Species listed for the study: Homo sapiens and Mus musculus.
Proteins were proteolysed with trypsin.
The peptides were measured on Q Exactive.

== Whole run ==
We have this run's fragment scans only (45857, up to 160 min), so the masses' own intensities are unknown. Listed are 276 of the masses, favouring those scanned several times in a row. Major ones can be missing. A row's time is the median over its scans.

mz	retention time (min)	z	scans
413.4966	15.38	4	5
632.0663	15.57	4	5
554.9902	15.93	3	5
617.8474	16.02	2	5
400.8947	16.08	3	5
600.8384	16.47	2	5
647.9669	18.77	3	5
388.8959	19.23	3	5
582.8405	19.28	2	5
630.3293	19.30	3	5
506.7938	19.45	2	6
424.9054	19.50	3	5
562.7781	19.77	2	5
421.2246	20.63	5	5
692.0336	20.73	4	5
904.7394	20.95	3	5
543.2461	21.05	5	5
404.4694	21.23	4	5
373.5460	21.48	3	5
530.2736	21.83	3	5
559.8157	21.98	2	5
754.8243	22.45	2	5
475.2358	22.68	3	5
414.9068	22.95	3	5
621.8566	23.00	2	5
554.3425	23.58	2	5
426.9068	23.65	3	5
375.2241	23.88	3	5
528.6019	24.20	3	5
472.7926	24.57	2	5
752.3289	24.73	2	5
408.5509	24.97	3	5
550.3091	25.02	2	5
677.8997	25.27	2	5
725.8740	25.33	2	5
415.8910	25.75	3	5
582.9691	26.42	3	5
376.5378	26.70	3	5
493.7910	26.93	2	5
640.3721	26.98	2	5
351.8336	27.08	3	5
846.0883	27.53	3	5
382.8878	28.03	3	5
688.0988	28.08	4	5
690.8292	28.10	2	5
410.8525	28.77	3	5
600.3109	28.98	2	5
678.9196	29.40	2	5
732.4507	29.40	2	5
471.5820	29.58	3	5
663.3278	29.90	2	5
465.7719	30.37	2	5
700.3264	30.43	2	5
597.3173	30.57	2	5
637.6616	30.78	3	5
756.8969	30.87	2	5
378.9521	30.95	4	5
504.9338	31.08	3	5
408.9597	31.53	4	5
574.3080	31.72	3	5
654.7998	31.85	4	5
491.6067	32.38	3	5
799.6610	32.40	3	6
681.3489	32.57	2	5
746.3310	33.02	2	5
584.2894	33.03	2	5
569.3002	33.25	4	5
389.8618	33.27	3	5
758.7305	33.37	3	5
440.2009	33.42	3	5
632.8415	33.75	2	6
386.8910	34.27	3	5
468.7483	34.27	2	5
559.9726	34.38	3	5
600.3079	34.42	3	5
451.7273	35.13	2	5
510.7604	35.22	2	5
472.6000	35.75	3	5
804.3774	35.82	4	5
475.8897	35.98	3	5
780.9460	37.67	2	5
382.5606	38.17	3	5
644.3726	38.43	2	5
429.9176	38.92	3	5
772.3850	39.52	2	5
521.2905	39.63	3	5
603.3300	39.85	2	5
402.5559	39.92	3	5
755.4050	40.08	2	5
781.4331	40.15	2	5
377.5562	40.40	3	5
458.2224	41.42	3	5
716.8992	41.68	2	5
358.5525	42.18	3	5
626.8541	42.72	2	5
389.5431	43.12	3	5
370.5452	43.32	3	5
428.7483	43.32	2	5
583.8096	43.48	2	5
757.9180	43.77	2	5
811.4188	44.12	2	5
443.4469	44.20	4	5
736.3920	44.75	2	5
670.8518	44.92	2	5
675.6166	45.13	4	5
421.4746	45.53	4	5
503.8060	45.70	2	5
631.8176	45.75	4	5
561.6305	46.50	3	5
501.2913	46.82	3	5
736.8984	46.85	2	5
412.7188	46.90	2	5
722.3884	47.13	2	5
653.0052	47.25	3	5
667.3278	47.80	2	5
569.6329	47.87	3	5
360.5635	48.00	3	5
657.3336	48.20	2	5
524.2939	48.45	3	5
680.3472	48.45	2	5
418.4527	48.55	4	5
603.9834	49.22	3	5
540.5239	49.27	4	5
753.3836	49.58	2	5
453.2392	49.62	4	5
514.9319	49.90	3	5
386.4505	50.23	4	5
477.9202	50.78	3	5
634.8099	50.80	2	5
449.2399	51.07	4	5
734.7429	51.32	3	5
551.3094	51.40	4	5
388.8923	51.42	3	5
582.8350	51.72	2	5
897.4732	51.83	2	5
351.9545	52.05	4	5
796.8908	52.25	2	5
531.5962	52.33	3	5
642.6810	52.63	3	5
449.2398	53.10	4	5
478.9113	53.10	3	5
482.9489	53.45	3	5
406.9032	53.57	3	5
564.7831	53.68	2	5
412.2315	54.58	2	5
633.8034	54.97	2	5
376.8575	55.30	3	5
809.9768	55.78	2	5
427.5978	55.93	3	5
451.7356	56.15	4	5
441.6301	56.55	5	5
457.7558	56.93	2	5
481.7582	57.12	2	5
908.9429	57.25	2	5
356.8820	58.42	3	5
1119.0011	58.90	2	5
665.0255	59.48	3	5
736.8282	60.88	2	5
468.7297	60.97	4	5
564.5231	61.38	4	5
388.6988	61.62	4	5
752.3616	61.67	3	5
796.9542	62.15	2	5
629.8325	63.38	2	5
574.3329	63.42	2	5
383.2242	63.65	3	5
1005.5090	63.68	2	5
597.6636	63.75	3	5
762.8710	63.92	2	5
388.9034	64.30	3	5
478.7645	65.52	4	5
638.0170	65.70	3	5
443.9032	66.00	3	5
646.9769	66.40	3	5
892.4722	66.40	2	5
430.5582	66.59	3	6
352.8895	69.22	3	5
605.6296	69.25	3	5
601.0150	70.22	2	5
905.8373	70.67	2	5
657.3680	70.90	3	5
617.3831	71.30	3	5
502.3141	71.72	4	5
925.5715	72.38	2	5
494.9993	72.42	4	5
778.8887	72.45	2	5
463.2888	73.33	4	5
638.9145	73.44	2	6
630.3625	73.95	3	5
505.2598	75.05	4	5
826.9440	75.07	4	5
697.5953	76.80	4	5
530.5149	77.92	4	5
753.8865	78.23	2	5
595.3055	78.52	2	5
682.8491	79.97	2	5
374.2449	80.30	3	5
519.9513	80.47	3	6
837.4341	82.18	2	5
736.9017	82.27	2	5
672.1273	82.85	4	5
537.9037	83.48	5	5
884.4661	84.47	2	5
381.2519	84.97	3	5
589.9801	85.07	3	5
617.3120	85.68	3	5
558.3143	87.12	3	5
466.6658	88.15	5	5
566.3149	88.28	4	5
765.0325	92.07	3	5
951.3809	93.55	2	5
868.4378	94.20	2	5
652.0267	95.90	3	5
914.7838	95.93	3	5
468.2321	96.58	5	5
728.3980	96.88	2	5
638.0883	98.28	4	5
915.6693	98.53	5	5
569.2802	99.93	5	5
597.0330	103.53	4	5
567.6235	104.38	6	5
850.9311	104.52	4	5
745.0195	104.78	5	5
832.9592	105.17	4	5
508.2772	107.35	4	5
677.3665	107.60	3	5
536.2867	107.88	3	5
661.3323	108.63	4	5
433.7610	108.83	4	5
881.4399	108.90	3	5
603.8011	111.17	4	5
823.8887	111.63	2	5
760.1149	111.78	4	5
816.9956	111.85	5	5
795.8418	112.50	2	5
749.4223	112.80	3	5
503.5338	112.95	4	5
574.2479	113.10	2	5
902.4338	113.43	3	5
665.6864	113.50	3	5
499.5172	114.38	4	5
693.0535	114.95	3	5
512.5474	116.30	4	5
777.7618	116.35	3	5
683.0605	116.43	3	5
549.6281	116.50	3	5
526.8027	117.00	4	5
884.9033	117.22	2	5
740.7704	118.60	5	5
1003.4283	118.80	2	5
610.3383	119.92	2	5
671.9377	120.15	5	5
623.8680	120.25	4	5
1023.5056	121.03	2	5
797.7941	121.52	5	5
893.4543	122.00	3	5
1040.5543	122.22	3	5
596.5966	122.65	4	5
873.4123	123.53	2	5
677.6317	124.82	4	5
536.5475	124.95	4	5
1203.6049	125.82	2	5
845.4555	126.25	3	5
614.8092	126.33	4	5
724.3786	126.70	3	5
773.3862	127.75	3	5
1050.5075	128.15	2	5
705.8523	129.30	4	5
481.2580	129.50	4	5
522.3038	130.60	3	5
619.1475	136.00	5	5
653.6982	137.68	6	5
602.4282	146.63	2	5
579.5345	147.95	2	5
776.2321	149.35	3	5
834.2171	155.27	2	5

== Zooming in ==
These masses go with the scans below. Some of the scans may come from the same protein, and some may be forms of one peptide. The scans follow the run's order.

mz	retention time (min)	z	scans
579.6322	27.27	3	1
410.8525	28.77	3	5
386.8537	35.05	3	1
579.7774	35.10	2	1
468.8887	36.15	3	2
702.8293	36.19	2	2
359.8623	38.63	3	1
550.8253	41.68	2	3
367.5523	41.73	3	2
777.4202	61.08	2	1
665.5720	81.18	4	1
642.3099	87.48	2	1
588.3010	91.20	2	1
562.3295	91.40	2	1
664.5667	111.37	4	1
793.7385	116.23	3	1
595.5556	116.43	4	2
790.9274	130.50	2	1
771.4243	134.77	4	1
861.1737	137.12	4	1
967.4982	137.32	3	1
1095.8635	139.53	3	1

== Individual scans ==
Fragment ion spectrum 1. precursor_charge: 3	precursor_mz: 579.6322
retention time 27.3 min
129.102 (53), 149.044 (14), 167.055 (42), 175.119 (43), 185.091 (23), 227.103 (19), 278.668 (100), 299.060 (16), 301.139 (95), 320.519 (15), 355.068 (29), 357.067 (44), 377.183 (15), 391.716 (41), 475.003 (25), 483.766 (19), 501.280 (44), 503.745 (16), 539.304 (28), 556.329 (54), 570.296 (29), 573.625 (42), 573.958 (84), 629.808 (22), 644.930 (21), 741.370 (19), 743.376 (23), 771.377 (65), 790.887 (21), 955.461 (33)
Interpreted peaks: 175.119 is y1, 185.091 is int. SP, 227.103 is int. PE, 278.668 is y5^2+, 377.183 is b8-H2O^2+, 391.716 is y7^2+, 483.766 is y9^2+, 539.304 is y5-NH3, 556.329 is y5, 570.296 is b5, 573.625 is p-H2O^3+, 573.958 is p-NH3^3+, 741.370 is y15^2+, 743.376 is a8, 771.377 is b8, 790.887 is y16^2+, 955.461 is b10
Sequence: RVENAGGSPSPEPAGRR (confidence 90%)
From: Radical S-adenosyl methionine domain-containing protein 1, mitochondrial (RSAD1, Q9HA92)

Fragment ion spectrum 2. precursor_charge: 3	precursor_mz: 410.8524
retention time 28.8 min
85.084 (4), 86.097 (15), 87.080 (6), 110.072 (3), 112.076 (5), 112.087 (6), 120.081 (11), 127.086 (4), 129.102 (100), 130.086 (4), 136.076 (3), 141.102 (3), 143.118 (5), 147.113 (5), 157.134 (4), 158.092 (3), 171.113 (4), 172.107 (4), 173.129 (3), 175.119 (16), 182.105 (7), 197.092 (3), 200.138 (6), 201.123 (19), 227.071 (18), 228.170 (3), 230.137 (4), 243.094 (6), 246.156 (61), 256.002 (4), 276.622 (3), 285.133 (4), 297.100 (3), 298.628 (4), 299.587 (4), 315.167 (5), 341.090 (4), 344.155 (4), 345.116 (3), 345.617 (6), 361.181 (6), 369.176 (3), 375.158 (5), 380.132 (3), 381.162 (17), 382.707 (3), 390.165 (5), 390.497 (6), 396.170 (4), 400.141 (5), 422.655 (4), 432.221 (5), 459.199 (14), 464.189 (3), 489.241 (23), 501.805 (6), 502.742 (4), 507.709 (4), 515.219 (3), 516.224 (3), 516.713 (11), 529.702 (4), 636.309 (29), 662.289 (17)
Interpreted peaks: no ion series assigned
Sequence: unidentified

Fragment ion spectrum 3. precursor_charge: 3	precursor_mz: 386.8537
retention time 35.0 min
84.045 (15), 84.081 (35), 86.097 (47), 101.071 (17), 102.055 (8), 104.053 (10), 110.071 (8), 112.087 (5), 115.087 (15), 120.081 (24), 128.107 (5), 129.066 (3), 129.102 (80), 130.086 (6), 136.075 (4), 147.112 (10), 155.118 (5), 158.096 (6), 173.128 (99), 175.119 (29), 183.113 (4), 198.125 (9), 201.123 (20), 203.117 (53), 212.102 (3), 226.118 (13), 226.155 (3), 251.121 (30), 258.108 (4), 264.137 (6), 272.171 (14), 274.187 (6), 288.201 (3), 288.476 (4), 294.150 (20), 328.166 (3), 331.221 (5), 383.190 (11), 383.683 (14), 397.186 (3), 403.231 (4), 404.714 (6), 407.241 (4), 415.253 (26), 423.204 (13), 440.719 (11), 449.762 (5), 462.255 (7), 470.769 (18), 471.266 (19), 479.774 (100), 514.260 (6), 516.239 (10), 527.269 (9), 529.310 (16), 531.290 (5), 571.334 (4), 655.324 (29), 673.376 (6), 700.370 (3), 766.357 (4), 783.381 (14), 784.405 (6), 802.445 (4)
Interpreted peaks: 84.045 is Imm-Q-NH3, 101.071 is Imm-Q, 104.053 is Imm-M, 110.071 is Imm-H, 112.087 is Imm-R-NH3, 120.081 is Imm-F, 175.119 is y1, 251.121 is a2, 264.137 is y5^2+, 294.150 is y9^3+, 328.166 is y7^2+, 383.190 is y8-H2O^2+, 383.683 is y8-NH3^2+, 440.719 is y9^2+, 527.269 is y5, 655.324 is y7, 766.357 is y8-NH3, 783.381 is y8
Sequence: FMPQGAGGHTR (confidence 99%)
From: Radical S-adenosyl methionine domain-containing protein 1, mitochondrial (RSAD1, Q9HA92)

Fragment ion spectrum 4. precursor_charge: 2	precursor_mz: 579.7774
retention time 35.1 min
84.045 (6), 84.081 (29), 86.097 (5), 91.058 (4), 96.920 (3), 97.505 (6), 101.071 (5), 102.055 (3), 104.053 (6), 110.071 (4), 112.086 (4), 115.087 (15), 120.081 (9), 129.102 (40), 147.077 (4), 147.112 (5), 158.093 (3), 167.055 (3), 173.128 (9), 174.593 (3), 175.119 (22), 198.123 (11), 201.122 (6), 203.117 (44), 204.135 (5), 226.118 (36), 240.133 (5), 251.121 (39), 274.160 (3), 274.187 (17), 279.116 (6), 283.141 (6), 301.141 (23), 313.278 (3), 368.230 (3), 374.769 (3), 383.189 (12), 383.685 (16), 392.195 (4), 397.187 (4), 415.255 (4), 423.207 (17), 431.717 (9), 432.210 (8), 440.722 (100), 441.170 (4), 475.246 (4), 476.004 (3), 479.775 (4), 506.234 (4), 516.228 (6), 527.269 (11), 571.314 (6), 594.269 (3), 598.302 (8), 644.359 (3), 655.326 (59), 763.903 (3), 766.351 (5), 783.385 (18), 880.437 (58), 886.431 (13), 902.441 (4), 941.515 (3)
Same neutral mass as scan 3, at another charge and at about the same time. Shared peaks include that scan's y1, y5, y7, y8 and y9^2+.
Interpreted peaks: 84.045 is Imm-Q-NH3, 101.071 is Imm-Q, 104.053 is Imm-M, 110.071 is Imm-H, 112.086 is Imm-R-NH3, 120.081 is Imm-F, 158.093 is y1-NH3, 175.119 is y1, 198.123 is int. PQ-CO, 226.118 is int. PQ, 251.121 is a2, 279.116 is b2, 283.141 is int. PQG, 383.189 is y8-H2O^2+, 383.685 is y8-NH3^2+, 392.195 is y8^2+, 431.717 is y9-H2O^2+, 432.210 is y9-NH3^2+, 440.722 is y9^2+, 527.269 is y5, 598.302 is y6, 655.326 is y7, 766.351 is y8-NH3, 783.385 is y8, 880.437 is y9
Sequence: FMPQGAGGHTR (confidence 99%)
From: Radical S-adenosyl methionine domain-containing protein 1, mitochondrial (RSAD1, Q9HA92)

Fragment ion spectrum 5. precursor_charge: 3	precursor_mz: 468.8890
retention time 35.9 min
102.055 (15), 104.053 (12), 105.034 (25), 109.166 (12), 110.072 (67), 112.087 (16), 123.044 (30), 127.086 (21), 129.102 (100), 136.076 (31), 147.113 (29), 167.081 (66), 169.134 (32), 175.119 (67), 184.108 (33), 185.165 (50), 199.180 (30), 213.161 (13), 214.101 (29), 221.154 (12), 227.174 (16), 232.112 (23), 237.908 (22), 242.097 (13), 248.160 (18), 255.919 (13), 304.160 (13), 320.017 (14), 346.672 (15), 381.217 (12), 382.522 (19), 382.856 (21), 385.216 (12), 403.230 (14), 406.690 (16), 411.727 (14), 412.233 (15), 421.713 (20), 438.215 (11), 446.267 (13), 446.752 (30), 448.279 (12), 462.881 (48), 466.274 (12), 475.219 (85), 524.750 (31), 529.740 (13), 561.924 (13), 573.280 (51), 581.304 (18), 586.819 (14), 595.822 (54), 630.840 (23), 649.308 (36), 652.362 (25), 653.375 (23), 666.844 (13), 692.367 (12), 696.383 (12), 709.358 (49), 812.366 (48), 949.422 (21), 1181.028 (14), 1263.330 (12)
Interpreted peaks: 102.055 is Imm-E, 104.053 is Imm-M, 110.072 is Imm-H, 112.087 is Imm-R-NH3, 136.076 is Imm-Y, 175.119 is y1, 232.112 is a2, 242.097 is b2-H2O, 304.160 is y2, 382.522 is y9^3+, 382.856 is y9^3+ isotope, 406.690 is y6^2+, 438.215 is b4-H2O, 462.881 is p-H2O^3+, 475.219 is y7^2+, 524.750 is y8^2+, 573.280 is y9^2+, 649.308 is y5, 812.366 is y6, 949.422 is y7
Sequence: QMPVHYGC(cam)KER (confidence 99%)
From: 2-oxoisovalerate dehydrogenase subunit alpha, mitochondrial (BCKDHA, P12694)

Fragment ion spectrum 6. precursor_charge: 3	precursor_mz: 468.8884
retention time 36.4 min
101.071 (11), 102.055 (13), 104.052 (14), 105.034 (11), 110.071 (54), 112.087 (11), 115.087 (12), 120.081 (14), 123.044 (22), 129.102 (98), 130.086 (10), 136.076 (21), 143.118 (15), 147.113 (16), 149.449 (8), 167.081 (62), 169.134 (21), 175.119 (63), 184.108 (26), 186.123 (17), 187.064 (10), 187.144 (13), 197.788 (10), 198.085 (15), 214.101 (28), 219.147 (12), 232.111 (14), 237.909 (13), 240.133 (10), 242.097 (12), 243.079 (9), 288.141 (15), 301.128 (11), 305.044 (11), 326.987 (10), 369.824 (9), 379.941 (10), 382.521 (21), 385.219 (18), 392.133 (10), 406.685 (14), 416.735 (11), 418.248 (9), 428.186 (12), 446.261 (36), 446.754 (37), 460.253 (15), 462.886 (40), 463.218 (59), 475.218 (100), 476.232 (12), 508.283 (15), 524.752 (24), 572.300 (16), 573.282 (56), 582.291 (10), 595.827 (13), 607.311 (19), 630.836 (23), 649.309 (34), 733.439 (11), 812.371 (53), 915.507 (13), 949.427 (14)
The same precursor as scan 5 and at about the same time. Shared peaks include scan 5's y5, y6, y6^2+, y7, y7^2+, y8^2+, y9^2+ and y9^3+.
Interpreted peaks: 101.071 is a1, 102.055 is Imm-E, 104.052 is Imm-M, 110.071 is Imm-H, 112.087 is Imm-R-NH3, 136.076 is Imm-Y, 175.119 is y1, 232.111 is a2, 242.097 is b2-H2O, 243.079 is b2-NH3, 288.141 is b5-H2O^2+, 301.128 is int. HY, 382.521 is y9^3+, 406.685 is y6^2+, 462.886 is p-H2O^3+, 463.218 is p-NH3^3+, 475.218 is y7^2+, 524.752 is y8^2+, 573.282 is y9^2+, 649.309 is y5, 812.371 is y6, 949.427 is y7
Sequence: QMPVHYGC(cam)KER (confidence 99%)
From: 2-oxoisovalerate dehydrogenase subunit alpha, mitochondrial (BCKDHA, P12694)

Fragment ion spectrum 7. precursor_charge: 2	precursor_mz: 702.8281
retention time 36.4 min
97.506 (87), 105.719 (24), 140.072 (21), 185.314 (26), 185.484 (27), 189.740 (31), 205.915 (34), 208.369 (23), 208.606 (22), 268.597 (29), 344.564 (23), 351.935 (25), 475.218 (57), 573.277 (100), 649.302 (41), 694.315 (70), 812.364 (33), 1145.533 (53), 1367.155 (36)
Same neutral mass as scan 6, at another charge and at about the same time. The peaks in common include that scan's y5, y6, y7^2+ and y9^2+.
Interpreted peaks: 475.218 is y7^2+, 573.277 is y9^2+, 649.302 is y5, 694.315 is p-NH3^2+, 812.364 is y6, 1145.533 is y9
Sequence: QMPVHYGC(cam)KER (confidence 90%)
From: 2-oxoisovalerate dehydrogenase subunit alpha, mitochondrial (BCKDHA, P12694)

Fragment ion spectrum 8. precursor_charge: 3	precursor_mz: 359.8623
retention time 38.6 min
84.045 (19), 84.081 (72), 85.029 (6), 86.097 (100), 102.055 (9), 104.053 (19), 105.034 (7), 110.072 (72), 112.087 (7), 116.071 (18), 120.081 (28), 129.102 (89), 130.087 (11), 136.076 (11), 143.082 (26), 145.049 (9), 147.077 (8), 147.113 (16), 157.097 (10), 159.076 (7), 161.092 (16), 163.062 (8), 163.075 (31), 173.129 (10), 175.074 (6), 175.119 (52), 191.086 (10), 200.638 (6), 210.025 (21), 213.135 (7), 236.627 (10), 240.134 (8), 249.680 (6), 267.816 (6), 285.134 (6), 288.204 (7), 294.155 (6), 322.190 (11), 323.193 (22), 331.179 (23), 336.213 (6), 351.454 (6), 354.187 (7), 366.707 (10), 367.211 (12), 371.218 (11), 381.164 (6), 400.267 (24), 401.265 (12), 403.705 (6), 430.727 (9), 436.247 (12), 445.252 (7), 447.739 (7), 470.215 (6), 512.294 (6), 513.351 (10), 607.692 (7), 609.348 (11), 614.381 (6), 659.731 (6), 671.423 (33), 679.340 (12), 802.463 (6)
Interpreted peaks: 84.081 is Imm-K-NH3, 86.097 is Imm-L/I, 104.053 is Imm-M, 112.087 is Imm-R-NH3, 161.092 is a2, 175.119 is y1, 200.638 is y3^2+, 336.213 is y6^2+, 354.187 is p-NH3^3+, 400.267 is y3, 436.247 is y8-H2O^2+, 445.252 is y8^2+, 513.351 is y4, 671.423 is y6, 802.463 is y7
Sequence: TSSMGTLPKR (confidence 99%)
From: Hydroxymethylglutaryl-CoA lyase, mitochondrial (HMGCL, P35914)

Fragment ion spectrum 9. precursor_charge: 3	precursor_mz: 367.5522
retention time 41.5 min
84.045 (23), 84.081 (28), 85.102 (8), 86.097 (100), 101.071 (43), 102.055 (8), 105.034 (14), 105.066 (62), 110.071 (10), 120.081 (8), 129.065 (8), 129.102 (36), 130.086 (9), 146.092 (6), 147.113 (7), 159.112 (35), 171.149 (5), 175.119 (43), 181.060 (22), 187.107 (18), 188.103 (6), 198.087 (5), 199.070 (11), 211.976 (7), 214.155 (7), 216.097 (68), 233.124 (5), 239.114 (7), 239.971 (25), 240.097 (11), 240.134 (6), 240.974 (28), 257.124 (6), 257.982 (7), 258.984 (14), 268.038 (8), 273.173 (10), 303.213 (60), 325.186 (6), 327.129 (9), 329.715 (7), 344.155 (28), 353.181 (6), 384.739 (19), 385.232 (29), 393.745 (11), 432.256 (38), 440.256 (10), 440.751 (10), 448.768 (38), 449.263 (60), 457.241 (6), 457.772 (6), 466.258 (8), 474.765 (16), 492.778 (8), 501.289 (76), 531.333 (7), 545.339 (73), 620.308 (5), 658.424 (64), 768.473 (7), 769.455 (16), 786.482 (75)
Interpreted peaks: 84.045 is Imm-E-H2O, 84.081 is Imm-K-NH3, 86.097 is Imm-L/I, 101.071 is Imm-Q, 102.055 is Imm-E, 159.112 is a2, 175.119 is y1, 187.107 is b2, 188.103 is int. SQ-CO, 198.087 is int. SQ-H2O, 216.097 is int. SQ, 257.124 is int. QQ, 273.173 is y4^2+, 303.213 is y2, 329.715 is y5^2+, 344.155 is int. SQQ, 384.739 is y6-H2O^2+, 385.232 is y6-NH3^2+, 393.745 is y6^2+, 432.256 is y3, 448.768 is y7-H2O^2+, 449.263 is y7-NH3^2+, 457.241 is int. SQQI, 457.772 is y7^2+, 492.778 is y8-NH3^2+, 501.289 is y8^2+, 545.339 is y4, 658.424 is y5, 768.473 is y6-H2O, 769.455 is y6-NH3, 786.482 is y6
Sequence: VSQQILEKR (confidence 99%)
From: Complex I assembly factor ACAD9, mitochondrial (ACAD9, Q9H845)

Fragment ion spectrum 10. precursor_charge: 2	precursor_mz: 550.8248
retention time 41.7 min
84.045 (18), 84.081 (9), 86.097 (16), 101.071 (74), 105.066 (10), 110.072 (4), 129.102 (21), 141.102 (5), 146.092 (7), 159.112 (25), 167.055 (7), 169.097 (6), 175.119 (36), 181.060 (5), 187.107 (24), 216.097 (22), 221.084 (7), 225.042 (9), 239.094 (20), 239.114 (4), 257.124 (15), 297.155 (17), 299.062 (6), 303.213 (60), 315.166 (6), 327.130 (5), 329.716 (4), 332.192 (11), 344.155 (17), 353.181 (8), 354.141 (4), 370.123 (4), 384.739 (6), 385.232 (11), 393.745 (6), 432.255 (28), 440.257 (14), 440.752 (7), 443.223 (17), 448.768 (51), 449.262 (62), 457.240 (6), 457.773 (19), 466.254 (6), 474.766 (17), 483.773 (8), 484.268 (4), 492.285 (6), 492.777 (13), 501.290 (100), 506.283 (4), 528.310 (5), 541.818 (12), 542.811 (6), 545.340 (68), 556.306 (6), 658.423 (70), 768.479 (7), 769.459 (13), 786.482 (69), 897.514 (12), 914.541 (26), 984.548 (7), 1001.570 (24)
The same neutral mass as scan 9, at another charge and at about the same time. Shared peaks include that scan's y3, y4, y5, y5^2+, y6, y6^2+, y7^2+ and y8^2+.
Interpreted peaks: 84.045 is Imm-E-H2O, 84.081 is Imm-K-NH3, 86.097 is Imm-L/I, 101.071 is Imm-Q, 159.112 is a2, 169.097 is b2-H2O, 175.119 is y1, 187.107 is b2, 216.097 is int. SQ, 257.124 is int. QQ, 297.155 is b3-H2O, 303.213 is y2, 315.166 is b3, 329.716 is y5^2+, 344.155 is int. SQQ, 384.739 is y6-H2O^2+, 385.232 is y6-NH3^2+, 393.745 is y6^2+, 432.255 is y3, 443.223 is b4, 448.768 is y7-H2O^2+, 449.262 is y7-NH3^2+, 457.240 is int. SQQI, 457.773 is y7^2+, 492.285 is y8-H2O^2+, 492.777 is y8-NH3^2+, 501.290 is y8^2+, 528.310 is y4-NH3, 541.818 is p-H2O^2+, 545.340 is y4, 556.306 is b5, 658.423 is y5, 769.459 is y6-NH3, 786.482 is y6, 897.514 is y7-NH3, 914.541 is y7, 984.548 is y8-NH3, 1001.570 is y8
Sequence: VSQQILEKR (confidence 99%)
From: Complex I assembly factor ACAD9, mitochondrial (ACAD9, Q9H845)

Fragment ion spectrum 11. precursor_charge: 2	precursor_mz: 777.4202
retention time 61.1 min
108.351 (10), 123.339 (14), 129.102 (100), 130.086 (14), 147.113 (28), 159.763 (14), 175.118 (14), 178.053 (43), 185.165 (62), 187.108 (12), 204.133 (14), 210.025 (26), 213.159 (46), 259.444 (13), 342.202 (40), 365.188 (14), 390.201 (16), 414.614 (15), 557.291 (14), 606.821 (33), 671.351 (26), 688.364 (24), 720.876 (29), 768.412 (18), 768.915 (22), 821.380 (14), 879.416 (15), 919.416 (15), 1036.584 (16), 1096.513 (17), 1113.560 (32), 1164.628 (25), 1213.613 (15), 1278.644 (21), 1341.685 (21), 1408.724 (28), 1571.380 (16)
Interpreted peaks: 129.102 is y1-H2O, 130.086 is y1-NH3, 147.113 is y1, 185.165 is a2, 213.159 is b2, 342.202 is b3, 390.201 is y3, 557.291 is y10^2+, 606.821 is y11^2+, 671.351 is y12^2+, 688.364 is y6, 720.876 is y13^2+, 768.412 is p-H2O^2+, 768.915 is p-NH3^2+, 1036.584 is b10, 1113.560 is y10, 1164.628 is b11, 1341.685 is y12
Sequence: IVEVGPRDGLQNEK (confidence 99%)
From: Hydroxymethylglutaryl-CoA lyase, mitochondrial (HMGCL, P35914) (or a close relative)

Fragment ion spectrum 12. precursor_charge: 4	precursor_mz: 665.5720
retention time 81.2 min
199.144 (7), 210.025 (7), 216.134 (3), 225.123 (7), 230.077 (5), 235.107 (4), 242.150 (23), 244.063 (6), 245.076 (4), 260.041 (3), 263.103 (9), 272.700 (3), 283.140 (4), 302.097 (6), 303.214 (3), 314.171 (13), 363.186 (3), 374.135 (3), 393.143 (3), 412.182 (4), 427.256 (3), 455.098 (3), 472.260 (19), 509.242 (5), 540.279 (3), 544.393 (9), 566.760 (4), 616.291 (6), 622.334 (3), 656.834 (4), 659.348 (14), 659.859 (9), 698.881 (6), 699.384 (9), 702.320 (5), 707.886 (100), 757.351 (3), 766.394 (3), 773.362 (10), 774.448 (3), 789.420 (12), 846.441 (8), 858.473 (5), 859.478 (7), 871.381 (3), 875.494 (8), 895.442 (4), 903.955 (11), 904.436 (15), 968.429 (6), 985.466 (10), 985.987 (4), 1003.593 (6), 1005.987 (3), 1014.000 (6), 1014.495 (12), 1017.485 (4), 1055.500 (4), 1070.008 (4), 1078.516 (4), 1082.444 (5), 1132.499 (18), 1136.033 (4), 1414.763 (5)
Interpreted peaks: 225.123 is b2-NH3, 230.077 is int. DN, 235.107 is int. FD-CO, 242.150 is b2, 245.076 is int. DE, 263.103 is int. FD, 272.700 is y4^2+, 283.140 is int. PGQ, 302.097 is int. DEG, 303.214 is y2, 393.143 is int. YDN, 412.182 is int. PGQE, 472.260 is y12^3+, 540.279 is int. PGQEK, 544.393 is y4, 622.334 is y10-NH3^2+, 698.881 is y12-H2O^2+, 699.384 is y12-H2O^2+ isotope, 707.886 is y12^2+, 774.448 is y6, 789.420 is y13^2+, 846.441 is y14^2+, 858.473 is y7-NH3, 875.494 is y7, 895.442 is y15-NH3^2+, 903.955 is y15^2+, 1003.593 is y8, 1014.000 is y17^2+, 1014.495 is y17^2+ isotope, 1070.008 is y18-NH3^2+, 1078.516 is y18^2+, 1082.444 is b9, 1136.033 is y19^2+, 1414.763 is y12
Sequence: IQFDEGYDNYPGQEKTDDLKKR (confidence 99%)
From: Small ribosomal subunit protein mS31 (MRPS31, Q92665)
Probable co-eluting peptide: VVDLMAHMASKE, 2+, precursor 665.83. Ions: 199.144 is b2, 314.171 is b3, 363.186 is y3, 427.256 is b4, 702.320 is y6, 766.394 is b7, 773.362 is y7, 1017.485 is y9, 1055.500 is b10

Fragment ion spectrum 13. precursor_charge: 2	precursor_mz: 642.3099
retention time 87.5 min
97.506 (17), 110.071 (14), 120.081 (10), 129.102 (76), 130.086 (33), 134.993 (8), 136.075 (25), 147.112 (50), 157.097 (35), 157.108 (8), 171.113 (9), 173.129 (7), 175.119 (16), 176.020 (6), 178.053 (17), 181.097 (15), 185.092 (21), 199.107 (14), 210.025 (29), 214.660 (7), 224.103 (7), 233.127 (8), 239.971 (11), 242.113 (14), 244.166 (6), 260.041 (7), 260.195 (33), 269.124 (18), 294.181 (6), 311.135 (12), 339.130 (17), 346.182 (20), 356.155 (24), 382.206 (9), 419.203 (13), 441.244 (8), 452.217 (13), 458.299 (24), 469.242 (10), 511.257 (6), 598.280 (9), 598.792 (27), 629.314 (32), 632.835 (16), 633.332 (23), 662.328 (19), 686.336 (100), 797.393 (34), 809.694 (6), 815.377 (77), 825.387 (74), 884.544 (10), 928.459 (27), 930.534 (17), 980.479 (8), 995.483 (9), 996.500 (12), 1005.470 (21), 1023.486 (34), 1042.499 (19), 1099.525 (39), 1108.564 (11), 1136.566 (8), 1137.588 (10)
Interpreted peaks: 157.097 is a2, 157.108 is y1-H2O, 175.119 is y1, 185.092 is b2, 224.103 is b3-H2O, 242.113 is b3, 269.124 is int. PGN, 339.130 is b4-NH3, 346.182 is y4, 356.155 is b4, 382.206 is int. PGNL, 441.244 is a5, 452.217 is b5-NH3, 469.242 is b5, 598.280 is b6, 598.792 is y12^2+, 629.314 is y6, 686.336 is y7, 815.377 is y8, 928.459 is y9, 1042.499 is y10, 1099.525 is y11
Sequence: SPGNLEGPWGGGR (confidence 99%)
From: Putative GTP-binding protein 6 (GTPBP6, O43824)

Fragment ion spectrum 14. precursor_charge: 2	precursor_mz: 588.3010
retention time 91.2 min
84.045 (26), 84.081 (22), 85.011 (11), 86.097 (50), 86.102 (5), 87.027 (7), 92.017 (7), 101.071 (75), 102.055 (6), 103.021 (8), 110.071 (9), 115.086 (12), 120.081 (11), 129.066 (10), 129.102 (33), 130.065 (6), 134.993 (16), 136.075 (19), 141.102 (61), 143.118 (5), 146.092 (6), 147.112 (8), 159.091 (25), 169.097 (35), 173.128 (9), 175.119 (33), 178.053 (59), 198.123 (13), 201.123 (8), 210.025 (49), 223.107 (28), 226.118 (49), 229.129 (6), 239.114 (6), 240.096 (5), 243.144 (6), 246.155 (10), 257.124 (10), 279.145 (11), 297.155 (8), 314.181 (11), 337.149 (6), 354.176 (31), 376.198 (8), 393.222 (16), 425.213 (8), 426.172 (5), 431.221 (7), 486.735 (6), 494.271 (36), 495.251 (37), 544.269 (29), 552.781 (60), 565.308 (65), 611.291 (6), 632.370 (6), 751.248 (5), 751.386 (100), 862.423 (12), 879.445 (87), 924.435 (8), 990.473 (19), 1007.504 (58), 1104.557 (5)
Interpreted peaks: 84.045 is Imm-Q-NH3, 101.071 is Imm-Q, 120.081 is Imm-F, 141.102 is a2, 159.091 is Imm-W, 169.097 is b2, 175.119 is y1, 198.123 is int. PQ-CO, 226.118 is int. PQ, 229.129 is y2-NH3, 246.155 is y2, 257.124 is int. QQ, 279.145 is b3-H2O, 297.155 is b3, 354.176 is int. PQQ, 376.198 is y6^2+, 393.222 is y3, 425.213 is b4, 431.221 is y7-H2O^2+, 494.271 is y4, 495.251 is y8-H2O^2+, 544.269 is y9-NH3^2+, 552.781 is y9^2+, 565.308 is y5, 611.291 is b5, 751.386 is y6, 862.423 is y7-NH3, 879.445 is y7, 990.473 is y8-NH3, 1007.504 is y8, 1104.557 is y9
Sequence: APQQWATFAR (confidence 99%)
From: Large ribosomal subunit protein uL13m (MRPL13, Q9BYD1)

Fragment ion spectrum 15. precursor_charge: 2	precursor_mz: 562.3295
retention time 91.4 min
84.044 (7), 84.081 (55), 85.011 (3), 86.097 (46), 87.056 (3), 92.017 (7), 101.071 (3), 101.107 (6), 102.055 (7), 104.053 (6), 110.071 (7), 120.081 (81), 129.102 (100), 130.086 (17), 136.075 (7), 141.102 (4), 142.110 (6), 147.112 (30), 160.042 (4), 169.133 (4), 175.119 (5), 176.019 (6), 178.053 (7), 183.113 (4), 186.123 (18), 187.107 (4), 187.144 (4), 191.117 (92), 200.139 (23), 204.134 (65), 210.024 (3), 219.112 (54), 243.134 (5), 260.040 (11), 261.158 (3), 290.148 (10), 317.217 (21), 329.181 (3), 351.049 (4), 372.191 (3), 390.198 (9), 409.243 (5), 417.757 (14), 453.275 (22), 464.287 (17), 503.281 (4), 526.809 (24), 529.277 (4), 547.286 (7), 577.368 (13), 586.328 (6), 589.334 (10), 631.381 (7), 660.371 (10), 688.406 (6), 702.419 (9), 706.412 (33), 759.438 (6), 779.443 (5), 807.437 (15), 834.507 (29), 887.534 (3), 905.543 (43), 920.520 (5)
Interpreted peaks: 84.044 is Imm-E-H2O, 84.081 is Imm-K-NH3, 86.097 is Imm-L/I, 101.107 is Imm-K, 102.055 is Imm-E, 120.081 is Imm-F, 129.102 is y1-H2O, 130.086 is y1-NH3, 147.112 is y1, 186.123 is y2-H2O, 187.107 is y2-NH3, 191.117 is a2, 200.139 is int. AK, 204.134 is y2, 219.112 is b2, 243.134 is int. EL, 261.158 is int. LF, 290.148 is b3, 317.217 is y3, 329.181 is int. AKE, 409.243 is y7-NH3^2+, 417.757 is y7^2+, 453.275 is y8^2+, 464.287 is y4, 503.281 is int. ELFL, 526.809 is y9^2+, 529.277 is b5-H2O, 547.286 is b5, 577.368 is y5, 660.371 is b6, 688.406 is y6-H2O, 706.412 is y6, 779.443 is a7, 807.437 is b7, 834.507 is y7, 887.534 is y8-H2O, 905.543 is y8, 920.520 is b8
Sequence: AFAKELFLGK (confidence 99%)
From: Complex I assembly factor ACAD9, mitochondrial (ACAD9, Q9H845)

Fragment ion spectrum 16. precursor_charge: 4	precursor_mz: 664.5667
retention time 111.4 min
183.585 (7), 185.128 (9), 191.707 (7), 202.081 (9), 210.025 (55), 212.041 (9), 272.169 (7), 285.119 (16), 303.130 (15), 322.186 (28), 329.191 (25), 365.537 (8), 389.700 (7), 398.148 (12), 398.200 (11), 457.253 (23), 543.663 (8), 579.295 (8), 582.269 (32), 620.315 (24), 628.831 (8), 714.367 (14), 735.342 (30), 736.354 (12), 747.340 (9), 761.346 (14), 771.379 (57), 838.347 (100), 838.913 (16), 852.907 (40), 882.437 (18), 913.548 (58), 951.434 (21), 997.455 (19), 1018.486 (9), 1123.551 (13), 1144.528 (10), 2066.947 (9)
Interpreted peaks: 185.128 is b2, 272.169 is y2, 322.186 is b3, 329.191 is y3, 389.700 is b7^2+, 398.148 is int. HME, 457.253 is y4, 582.269 is b5, 620.315 is y5, 714.367 is b14^2+, 735.342 is y6, 771.379 is b15^2+, 838.347 is y7, 852.907 is b16^2+, 951.434 is y8, 1018.486 is b19^2+
Sequence: LAHMEPVVAAHVGDNYLCDYQGPR (confidence 99%)
From: Haloacid dehalogenase-like hydrolase domain-containing protein 3 (HDHD3, Q9BSH5)

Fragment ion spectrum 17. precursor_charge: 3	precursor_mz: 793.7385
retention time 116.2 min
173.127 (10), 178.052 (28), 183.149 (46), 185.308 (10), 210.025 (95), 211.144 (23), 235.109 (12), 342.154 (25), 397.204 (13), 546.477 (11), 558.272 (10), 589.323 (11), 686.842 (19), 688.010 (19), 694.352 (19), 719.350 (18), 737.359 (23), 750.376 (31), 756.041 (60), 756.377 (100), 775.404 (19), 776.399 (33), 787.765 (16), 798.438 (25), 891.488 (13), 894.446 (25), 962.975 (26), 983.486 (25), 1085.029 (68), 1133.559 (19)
Interpreted peaks: 183.149 is a2, 211.144 is b2, 342.154 is y2, 397.204 is y7^2+, 756.041 is y20^3+, 756.377 is y20^3+ isotope, 775.404 is y7-H2O, 894.446 is y8, 962.975 is b18^2+, 1085.029 is y19^2+, 1133.559 is y20^2+
Sequence: IPPFSLESNKDEKTPPSGLHW (confidence 90%)
From: Polymerase delta-interacting protein 2 (POLDIP2, Q9Y2S7)

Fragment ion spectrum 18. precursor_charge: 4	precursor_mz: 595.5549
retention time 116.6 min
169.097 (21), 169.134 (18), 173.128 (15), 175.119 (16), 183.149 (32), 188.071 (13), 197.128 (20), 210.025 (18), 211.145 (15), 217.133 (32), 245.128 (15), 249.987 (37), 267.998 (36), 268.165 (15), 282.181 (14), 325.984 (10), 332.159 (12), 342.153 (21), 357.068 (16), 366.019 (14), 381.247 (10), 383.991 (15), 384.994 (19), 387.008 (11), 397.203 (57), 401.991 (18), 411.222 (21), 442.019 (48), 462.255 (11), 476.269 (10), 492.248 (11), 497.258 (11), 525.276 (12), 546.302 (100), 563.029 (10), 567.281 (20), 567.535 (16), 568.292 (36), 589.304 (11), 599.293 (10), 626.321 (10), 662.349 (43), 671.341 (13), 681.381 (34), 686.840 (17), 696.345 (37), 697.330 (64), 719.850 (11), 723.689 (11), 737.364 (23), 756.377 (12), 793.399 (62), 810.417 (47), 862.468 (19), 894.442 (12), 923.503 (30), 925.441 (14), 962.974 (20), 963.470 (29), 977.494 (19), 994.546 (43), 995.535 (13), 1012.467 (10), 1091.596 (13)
Same neutral mass as scan 17, in a different charge state and at about the same time. The peaks in common include that scan's b2, b18^2+, y2, y7^2+ and y8.
Interpreted peaks: 183.149 is a2, 211.145 is b2, 332.159 is int. PFS, 342.153 is y2, 397.203 is y7^2+, 567.281 is y10-H2O^2+, 589.304 is int. PPSGLH, 599.293 is y5, 671.341 is int. PPFSLE, 696.345 is y6, 723.689 is y19^3+, 793.399 is y7, 894.442 is y8, 962.974 is b18^2+, 963.470 is b18^2+ isotope
Sequence: IPPFSLESNKDEKTPPSGLHW (confidence 90%)
From: Polymerase delta-interacting protein 2 (POLDIP2, Q9Y2S7)
Probable co-eluting peptide: GDARPAEIDSLWEISK, 3+, precursor 596.30. Ions: 476.269 is y4, 662.349 is y5, 697.330 is b7, 862.468 is y7, 925.441 is b9, 977.494 is y8, 1012.467 is b10

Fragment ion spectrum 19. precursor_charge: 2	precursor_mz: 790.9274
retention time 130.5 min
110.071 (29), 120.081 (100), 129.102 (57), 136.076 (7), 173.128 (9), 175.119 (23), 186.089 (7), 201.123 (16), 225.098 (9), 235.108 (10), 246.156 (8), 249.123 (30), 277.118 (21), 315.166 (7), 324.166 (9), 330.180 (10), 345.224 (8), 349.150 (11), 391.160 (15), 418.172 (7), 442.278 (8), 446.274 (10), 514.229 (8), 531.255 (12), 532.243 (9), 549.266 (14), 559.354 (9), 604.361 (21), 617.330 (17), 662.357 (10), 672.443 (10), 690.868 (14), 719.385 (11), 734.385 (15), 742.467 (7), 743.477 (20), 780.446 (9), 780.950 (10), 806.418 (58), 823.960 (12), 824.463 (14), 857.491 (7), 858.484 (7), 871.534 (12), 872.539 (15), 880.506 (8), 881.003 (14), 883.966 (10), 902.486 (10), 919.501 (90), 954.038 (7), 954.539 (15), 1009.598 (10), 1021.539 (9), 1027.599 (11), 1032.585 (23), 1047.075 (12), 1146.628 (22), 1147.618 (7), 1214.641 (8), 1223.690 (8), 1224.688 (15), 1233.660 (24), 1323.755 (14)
Interpreted peaks: 120.081 is Imm-F, 173.128 is a2, 175.119 is y1, 201.123 is b2, 235.108 is int. SF, 246.156 is y2, 315.166 is int. SNI, 330.180 is b3-H2O, 345.224 is y3, 349.150 is int. FSN, 531.255 is b5-H2O, 532.243 is b5-NH3, 549.266 is b5, 604.361 is y5, 617.330 is y11^2+, 690.868 is y12^2+, 719.385 is y6, 734.385 is y13^2+, 806.418 is y7, 919.501 is y8, 1032.585 is y9, 1146.628 is y10, 1233.660 is y11
Sequence: ISFSNIISDMKVAR (confidence 99%)
From: Small ribosomal subunit protein mS31 (MRPS31, Q92665)

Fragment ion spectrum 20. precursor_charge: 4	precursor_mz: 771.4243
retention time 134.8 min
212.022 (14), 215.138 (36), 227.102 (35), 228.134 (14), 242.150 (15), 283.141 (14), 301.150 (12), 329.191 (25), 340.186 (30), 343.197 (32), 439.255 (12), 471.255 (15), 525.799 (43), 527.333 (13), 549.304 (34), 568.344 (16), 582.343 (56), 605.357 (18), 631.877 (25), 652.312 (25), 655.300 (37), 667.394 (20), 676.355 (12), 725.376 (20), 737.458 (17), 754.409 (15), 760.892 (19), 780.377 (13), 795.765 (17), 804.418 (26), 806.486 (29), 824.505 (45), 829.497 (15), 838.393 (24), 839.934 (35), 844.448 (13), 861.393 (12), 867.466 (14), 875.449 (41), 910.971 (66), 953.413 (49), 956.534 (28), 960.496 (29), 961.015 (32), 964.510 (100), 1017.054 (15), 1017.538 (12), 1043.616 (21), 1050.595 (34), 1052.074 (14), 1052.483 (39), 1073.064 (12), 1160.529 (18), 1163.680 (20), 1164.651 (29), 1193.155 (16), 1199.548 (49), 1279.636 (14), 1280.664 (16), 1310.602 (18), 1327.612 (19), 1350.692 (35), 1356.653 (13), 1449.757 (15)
Interpreted peaks: 227.102 is int. EP, 242.150 is int. VAA, 301.150 is int. AAAS, 340.186 is int. IEP, 439.255 is int. PELV, 525.799 is b9^2+, 527.333 is b4, 582.343 is b10^2+, 605.357 is y5, 631.877 is b11^2+, 667.394 is b12^2+, 725.376 is y13^2+, 737.458 is b6, 760.892 is y14^2+, 804.418 is y15^2+, 806.486 is b7-H2O, 824.505 is b7, 839.934 is y16^2+, 867.466 is y7, 875.449 is y17^2+, 910.971 is y18^2+, 960.496 is y19^2+, 964.510 is y8, 1017.054 is y20^2+, 1050.595 is b9, 1073.064 is y21-NH3^2+, 1163.680 is b10, 1279.636 is y11, 1350.692 is y12, 1449.757 is y13
Sequence: KRIEPLSPELVAAASAVADSLPFDKQTTK (confidence 99%)
From: Small ribosomal subunit protein mS31 (MRPS31, Q92665)

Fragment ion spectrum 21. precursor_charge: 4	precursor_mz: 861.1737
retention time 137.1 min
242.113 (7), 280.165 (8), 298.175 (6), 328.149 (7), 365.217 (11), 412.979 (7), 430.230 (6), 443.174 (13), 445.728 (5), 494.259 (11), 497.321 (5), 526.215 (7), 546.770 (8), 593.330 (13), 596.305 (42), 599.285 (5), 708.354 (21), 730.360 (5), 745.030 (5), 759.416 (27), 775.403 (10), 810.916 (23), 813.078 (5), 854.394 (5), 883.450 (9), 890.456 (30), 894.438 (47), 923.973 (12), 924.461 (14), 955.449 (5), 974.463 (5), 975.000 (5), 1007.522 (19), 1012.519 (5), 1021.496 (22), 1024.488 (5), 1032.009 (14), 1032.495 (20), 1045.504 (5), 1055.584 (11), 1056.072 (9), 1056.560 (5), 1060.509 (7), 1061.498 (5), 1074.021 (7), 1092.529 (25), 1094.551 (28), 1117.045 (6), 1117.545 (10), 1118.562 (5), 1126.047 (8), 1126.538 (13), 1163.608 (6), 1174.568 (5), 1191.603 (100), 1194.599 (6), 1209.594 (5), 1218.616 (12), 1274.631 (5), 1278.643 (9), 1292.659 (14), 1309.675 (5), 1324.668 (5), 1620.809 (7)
Interpreted peaks: 280.165 is int. PSL-H2O, 298.175 is int. PSL, 328.149 is int. PET, 365.217 is y3, 430.230 is int. TKEA, 445.728 is b7^2+, 494.259 is y4, 497.321 is b4, 546.770 is b9^2+, 593.330 is y5, 596.305 is b10^2+, 599.285 is int. PSLWD, 708.354 is y6, 759.416 is b6, 775.403 is b13^2+, 810.916 is b14^2+, 854.394 is y15-NH3^2+, 890.456 is b7, 894.438 is y7, 923.973 is b16^2+, 1007.522 is y8, 1021.496 is b8, 1032.009 is b18^2+, 1074.021 is b19-NH3^2+, 1092.529 is b9, 1094.551 is y9, 1117.045 is b20-H2O^2+, 1117.545 is b20-NH3^2+, 1126.047 is b20^2+, 1163.608 is a10, 1174.568 is b21^2+, 1191.603 is b10, 1274.631 is b23^2+, 1278.643 is y11, 1292.659 is b11, 1620.809 is b14
Sequence: RLNIFDMMAVTKEAPETDTSPSLWDVEFAK (confidence 99%)
From: Small ribosomal subunit protein mS31 (MRPS31, Q92665)

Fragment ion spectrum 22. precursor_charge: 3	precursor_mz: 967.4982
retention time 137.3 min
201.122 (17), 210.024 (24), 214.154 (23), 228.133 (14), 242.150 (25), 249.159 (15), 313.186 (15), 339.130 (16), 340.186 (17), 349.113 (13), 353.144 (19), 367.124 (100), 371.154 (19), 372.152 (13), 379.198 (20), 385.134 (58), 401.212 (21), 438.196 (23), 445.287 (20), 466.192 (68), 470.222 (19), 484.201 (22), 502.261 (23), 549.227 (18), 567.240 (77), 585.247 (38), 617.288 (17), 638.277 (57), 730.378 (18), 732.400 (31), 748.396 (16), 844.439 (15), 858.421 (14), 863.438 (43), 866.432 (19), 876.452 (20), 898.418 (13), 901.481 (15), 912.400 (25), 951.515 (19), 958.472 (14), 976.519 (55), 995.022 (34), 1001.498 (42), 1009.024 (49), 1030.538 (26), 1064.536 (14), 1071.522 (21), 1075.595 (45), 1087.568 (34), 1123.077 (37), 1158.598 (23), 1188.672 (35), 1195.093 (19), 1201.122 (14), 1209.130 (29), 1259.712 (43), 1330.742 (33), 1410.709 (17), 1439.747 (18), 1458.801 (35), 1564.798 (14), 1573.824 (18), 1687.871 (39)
Interpreted peaks: 214.154 is a2, 242.150 is b2, 313.186 is b3, 730.378 is y6-H2O, 748.396 is y6, 863.438 is y22^3+, 866.432 is b8-H2O, 876.452 is y7, 1009.024 is y17^2+, 1064.536 is y18-NH3^2+, 1564.798 is y13
Sequence: QLATVNEQPLQNGFEELIQWTKEGK (confidence 90%)
From: Small ribosomal subunit protein mS31 (MRPS31, Q92665)

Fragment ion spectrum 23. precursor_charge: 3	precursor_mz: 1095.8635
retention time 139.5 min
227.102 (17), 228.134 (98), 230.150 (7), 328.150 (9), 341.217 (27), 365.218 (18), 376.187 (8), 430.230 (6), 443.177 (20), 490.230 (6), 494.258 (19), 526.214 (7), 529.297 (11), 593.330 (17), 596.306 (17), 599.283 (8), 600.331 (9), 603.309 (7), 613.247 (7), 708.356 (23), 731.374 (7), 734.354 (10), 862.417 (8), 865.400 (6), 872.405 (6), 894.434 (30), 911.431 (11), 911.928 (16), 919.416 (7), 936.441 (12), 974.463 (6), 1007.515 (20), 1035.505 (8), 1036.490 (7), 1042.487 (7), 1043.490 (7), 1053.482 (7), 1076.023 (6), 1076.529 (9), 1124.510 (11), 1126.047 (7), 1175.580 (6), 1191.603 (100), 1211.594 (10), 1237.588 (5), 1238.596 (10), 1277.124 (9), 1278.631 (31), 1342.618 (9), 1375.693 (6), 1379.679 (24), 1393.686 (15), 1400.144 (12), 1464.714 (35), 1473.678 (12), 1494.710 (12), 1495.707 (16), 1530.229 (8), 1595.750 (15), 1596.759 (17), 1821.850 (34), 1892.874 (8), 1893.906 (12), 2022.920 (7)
Relative to scan 21, this peptide measures about 156.10 Da lighter. The peaks in common include scan 21's y3, y4, y5, y6, y7, y8 and y11. Moved by the same mass: that scan's b4 to 341.217 (b3 here), b6 to 603.309 (b5 here), b7 to 734.354 (b6 here), b8 to 865.400 (b7 here), b9 to 936.441 (b8 here).
Interpreted peaks: 227.102 is int. PE, 228.134 is b2, 230.150 is int. TK, 328.150 is int. PET, 341.217 is b3, 365.218 is y3, 376.187 is int. IFD, 430.230 is int. TKEA, 443.177 is int. PETD, 490.230 is int. NIFD, 494.258 is y4, 593.330 is y5, 596.306 is y10^2+, 599.283 is int. PSLWD, 603.309 is b5, 708.356 is y6, 734.354 is b6, 865.400 is b7, 894.434 is y7, 911.431 is y16^2+, 911.928 is y16^2+ isotope, 919.416 is b8-NH3, 936.441 is b8, 1007.515 is y8, 1035.505 is b9, 1076.529 is y9-H2O, 1126.047 is y20^2+, 1175.580 is y21^2+, 1191.603 is y10, 1278.631 is y11, 1375.693 is b12-H2O, 1379.679 is y12, 1393.686 is b12, 1464.714 is b13, 1494.710 is y13, 1495.707 is y13 isotope, 1595.750 is y14, 1596.759 is y14 isotope, 1821.850 is y16, 1892.874 is y17
Sequence: LNIFDMMAVTKEAPETDTSPSLWDVEFAK (confidence 99%)
From: Small ribosomal subunit protein mS31 (MRPS31, Q92665)

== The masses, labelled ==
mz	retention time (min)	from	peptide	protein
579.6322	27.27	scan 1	RVENAGGSPSPEPAGRR	RSAD1
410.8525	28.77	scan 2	unknown	-
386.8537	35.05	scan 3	FMPQGAGGHTR	RSAD1
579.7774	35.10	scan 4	FMPQGAGGHTR	RSAD1
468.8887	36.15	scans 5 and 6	QMPVHYGC(cam)KER	BCKDHA
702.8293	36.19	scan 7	QMPVHYGC(cam)KER	BCKDHA
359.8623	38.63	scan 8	TSSMGTLPKR	HMGCL
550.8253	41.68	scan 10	VSQQILEKR	ACAD9
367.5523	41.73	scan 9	VSQQILEKR	ACAD9
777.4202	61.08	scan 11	IVEVGPRDGLQNEK	HMGCL (or a close relative)
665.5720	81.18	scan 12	IQFDEGYDNYPGQEKTDDLKKR	MRPS31
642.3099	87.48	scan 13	SPGNLEGPWGGGR	GTPBP6
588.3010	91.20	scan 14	APQQWATFAR	MRPL13
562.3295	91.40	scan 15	AFAKELFLGK	ACAD9
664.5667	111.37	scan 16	LAHMEPVVAAHVGDNYLCDYQGPR	HDHD3
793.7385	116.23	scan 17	IPPFSLESNKDEKTPPSGLHW	POLDIP2
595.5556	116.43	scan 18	IPPFSLESNKDEKTPPSGLHW	POLDIP2
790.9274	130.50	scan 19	ISFSNIISDMKVAR	MRPS31
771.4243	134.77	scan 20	KRIEPLSPELVAAASAVADSLPFDKQTTK	MRPS31
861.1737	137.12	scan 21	RLNIFDMMAVTKEAPETDTSPSLWDVEFAK	MRPS31
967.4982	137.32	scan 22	QLATVNEQPLQNGFEELIQWTKEGK	MRPS31
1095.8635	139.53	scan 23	LNIFDMMAVTKEAPETDTSPSLWDVEFAK	MRPS31

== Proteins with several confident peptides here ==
- Scans 1, 3 and 4: 2 peptides of Radical S-adenosyl methionine domain-containing protein 1, mitochondrial (RSAD1, Q9HA92). These scans cover residues 23-39 and 307-317 of its 442 residues.
- Scans 8 and 11: 2 peptides of Hydroxymethylglutaryl-CoA lyase, mitochondrial (HMGCL, P35914). These scans cover residues 23-32 and 35-48 of its 325 residues. 1 of the peptides could also come from a close relative.
- Scans 9, 10 and 15: 2 peptides of Complex I assembly factor ACAD9, mitochondrial (ACAD9, Q9H845). These scans cover residues 38-47 and 601-609 of its 621 residues.
- Scans 12, 19, 20, 21, 22 and 23: 6 peptides of Small ribosomal subunit protein mS31 (MRPS31, Q92665). These scans cover residues 146-174, 199-212, 226-247 and 255-309 of its 395 residues.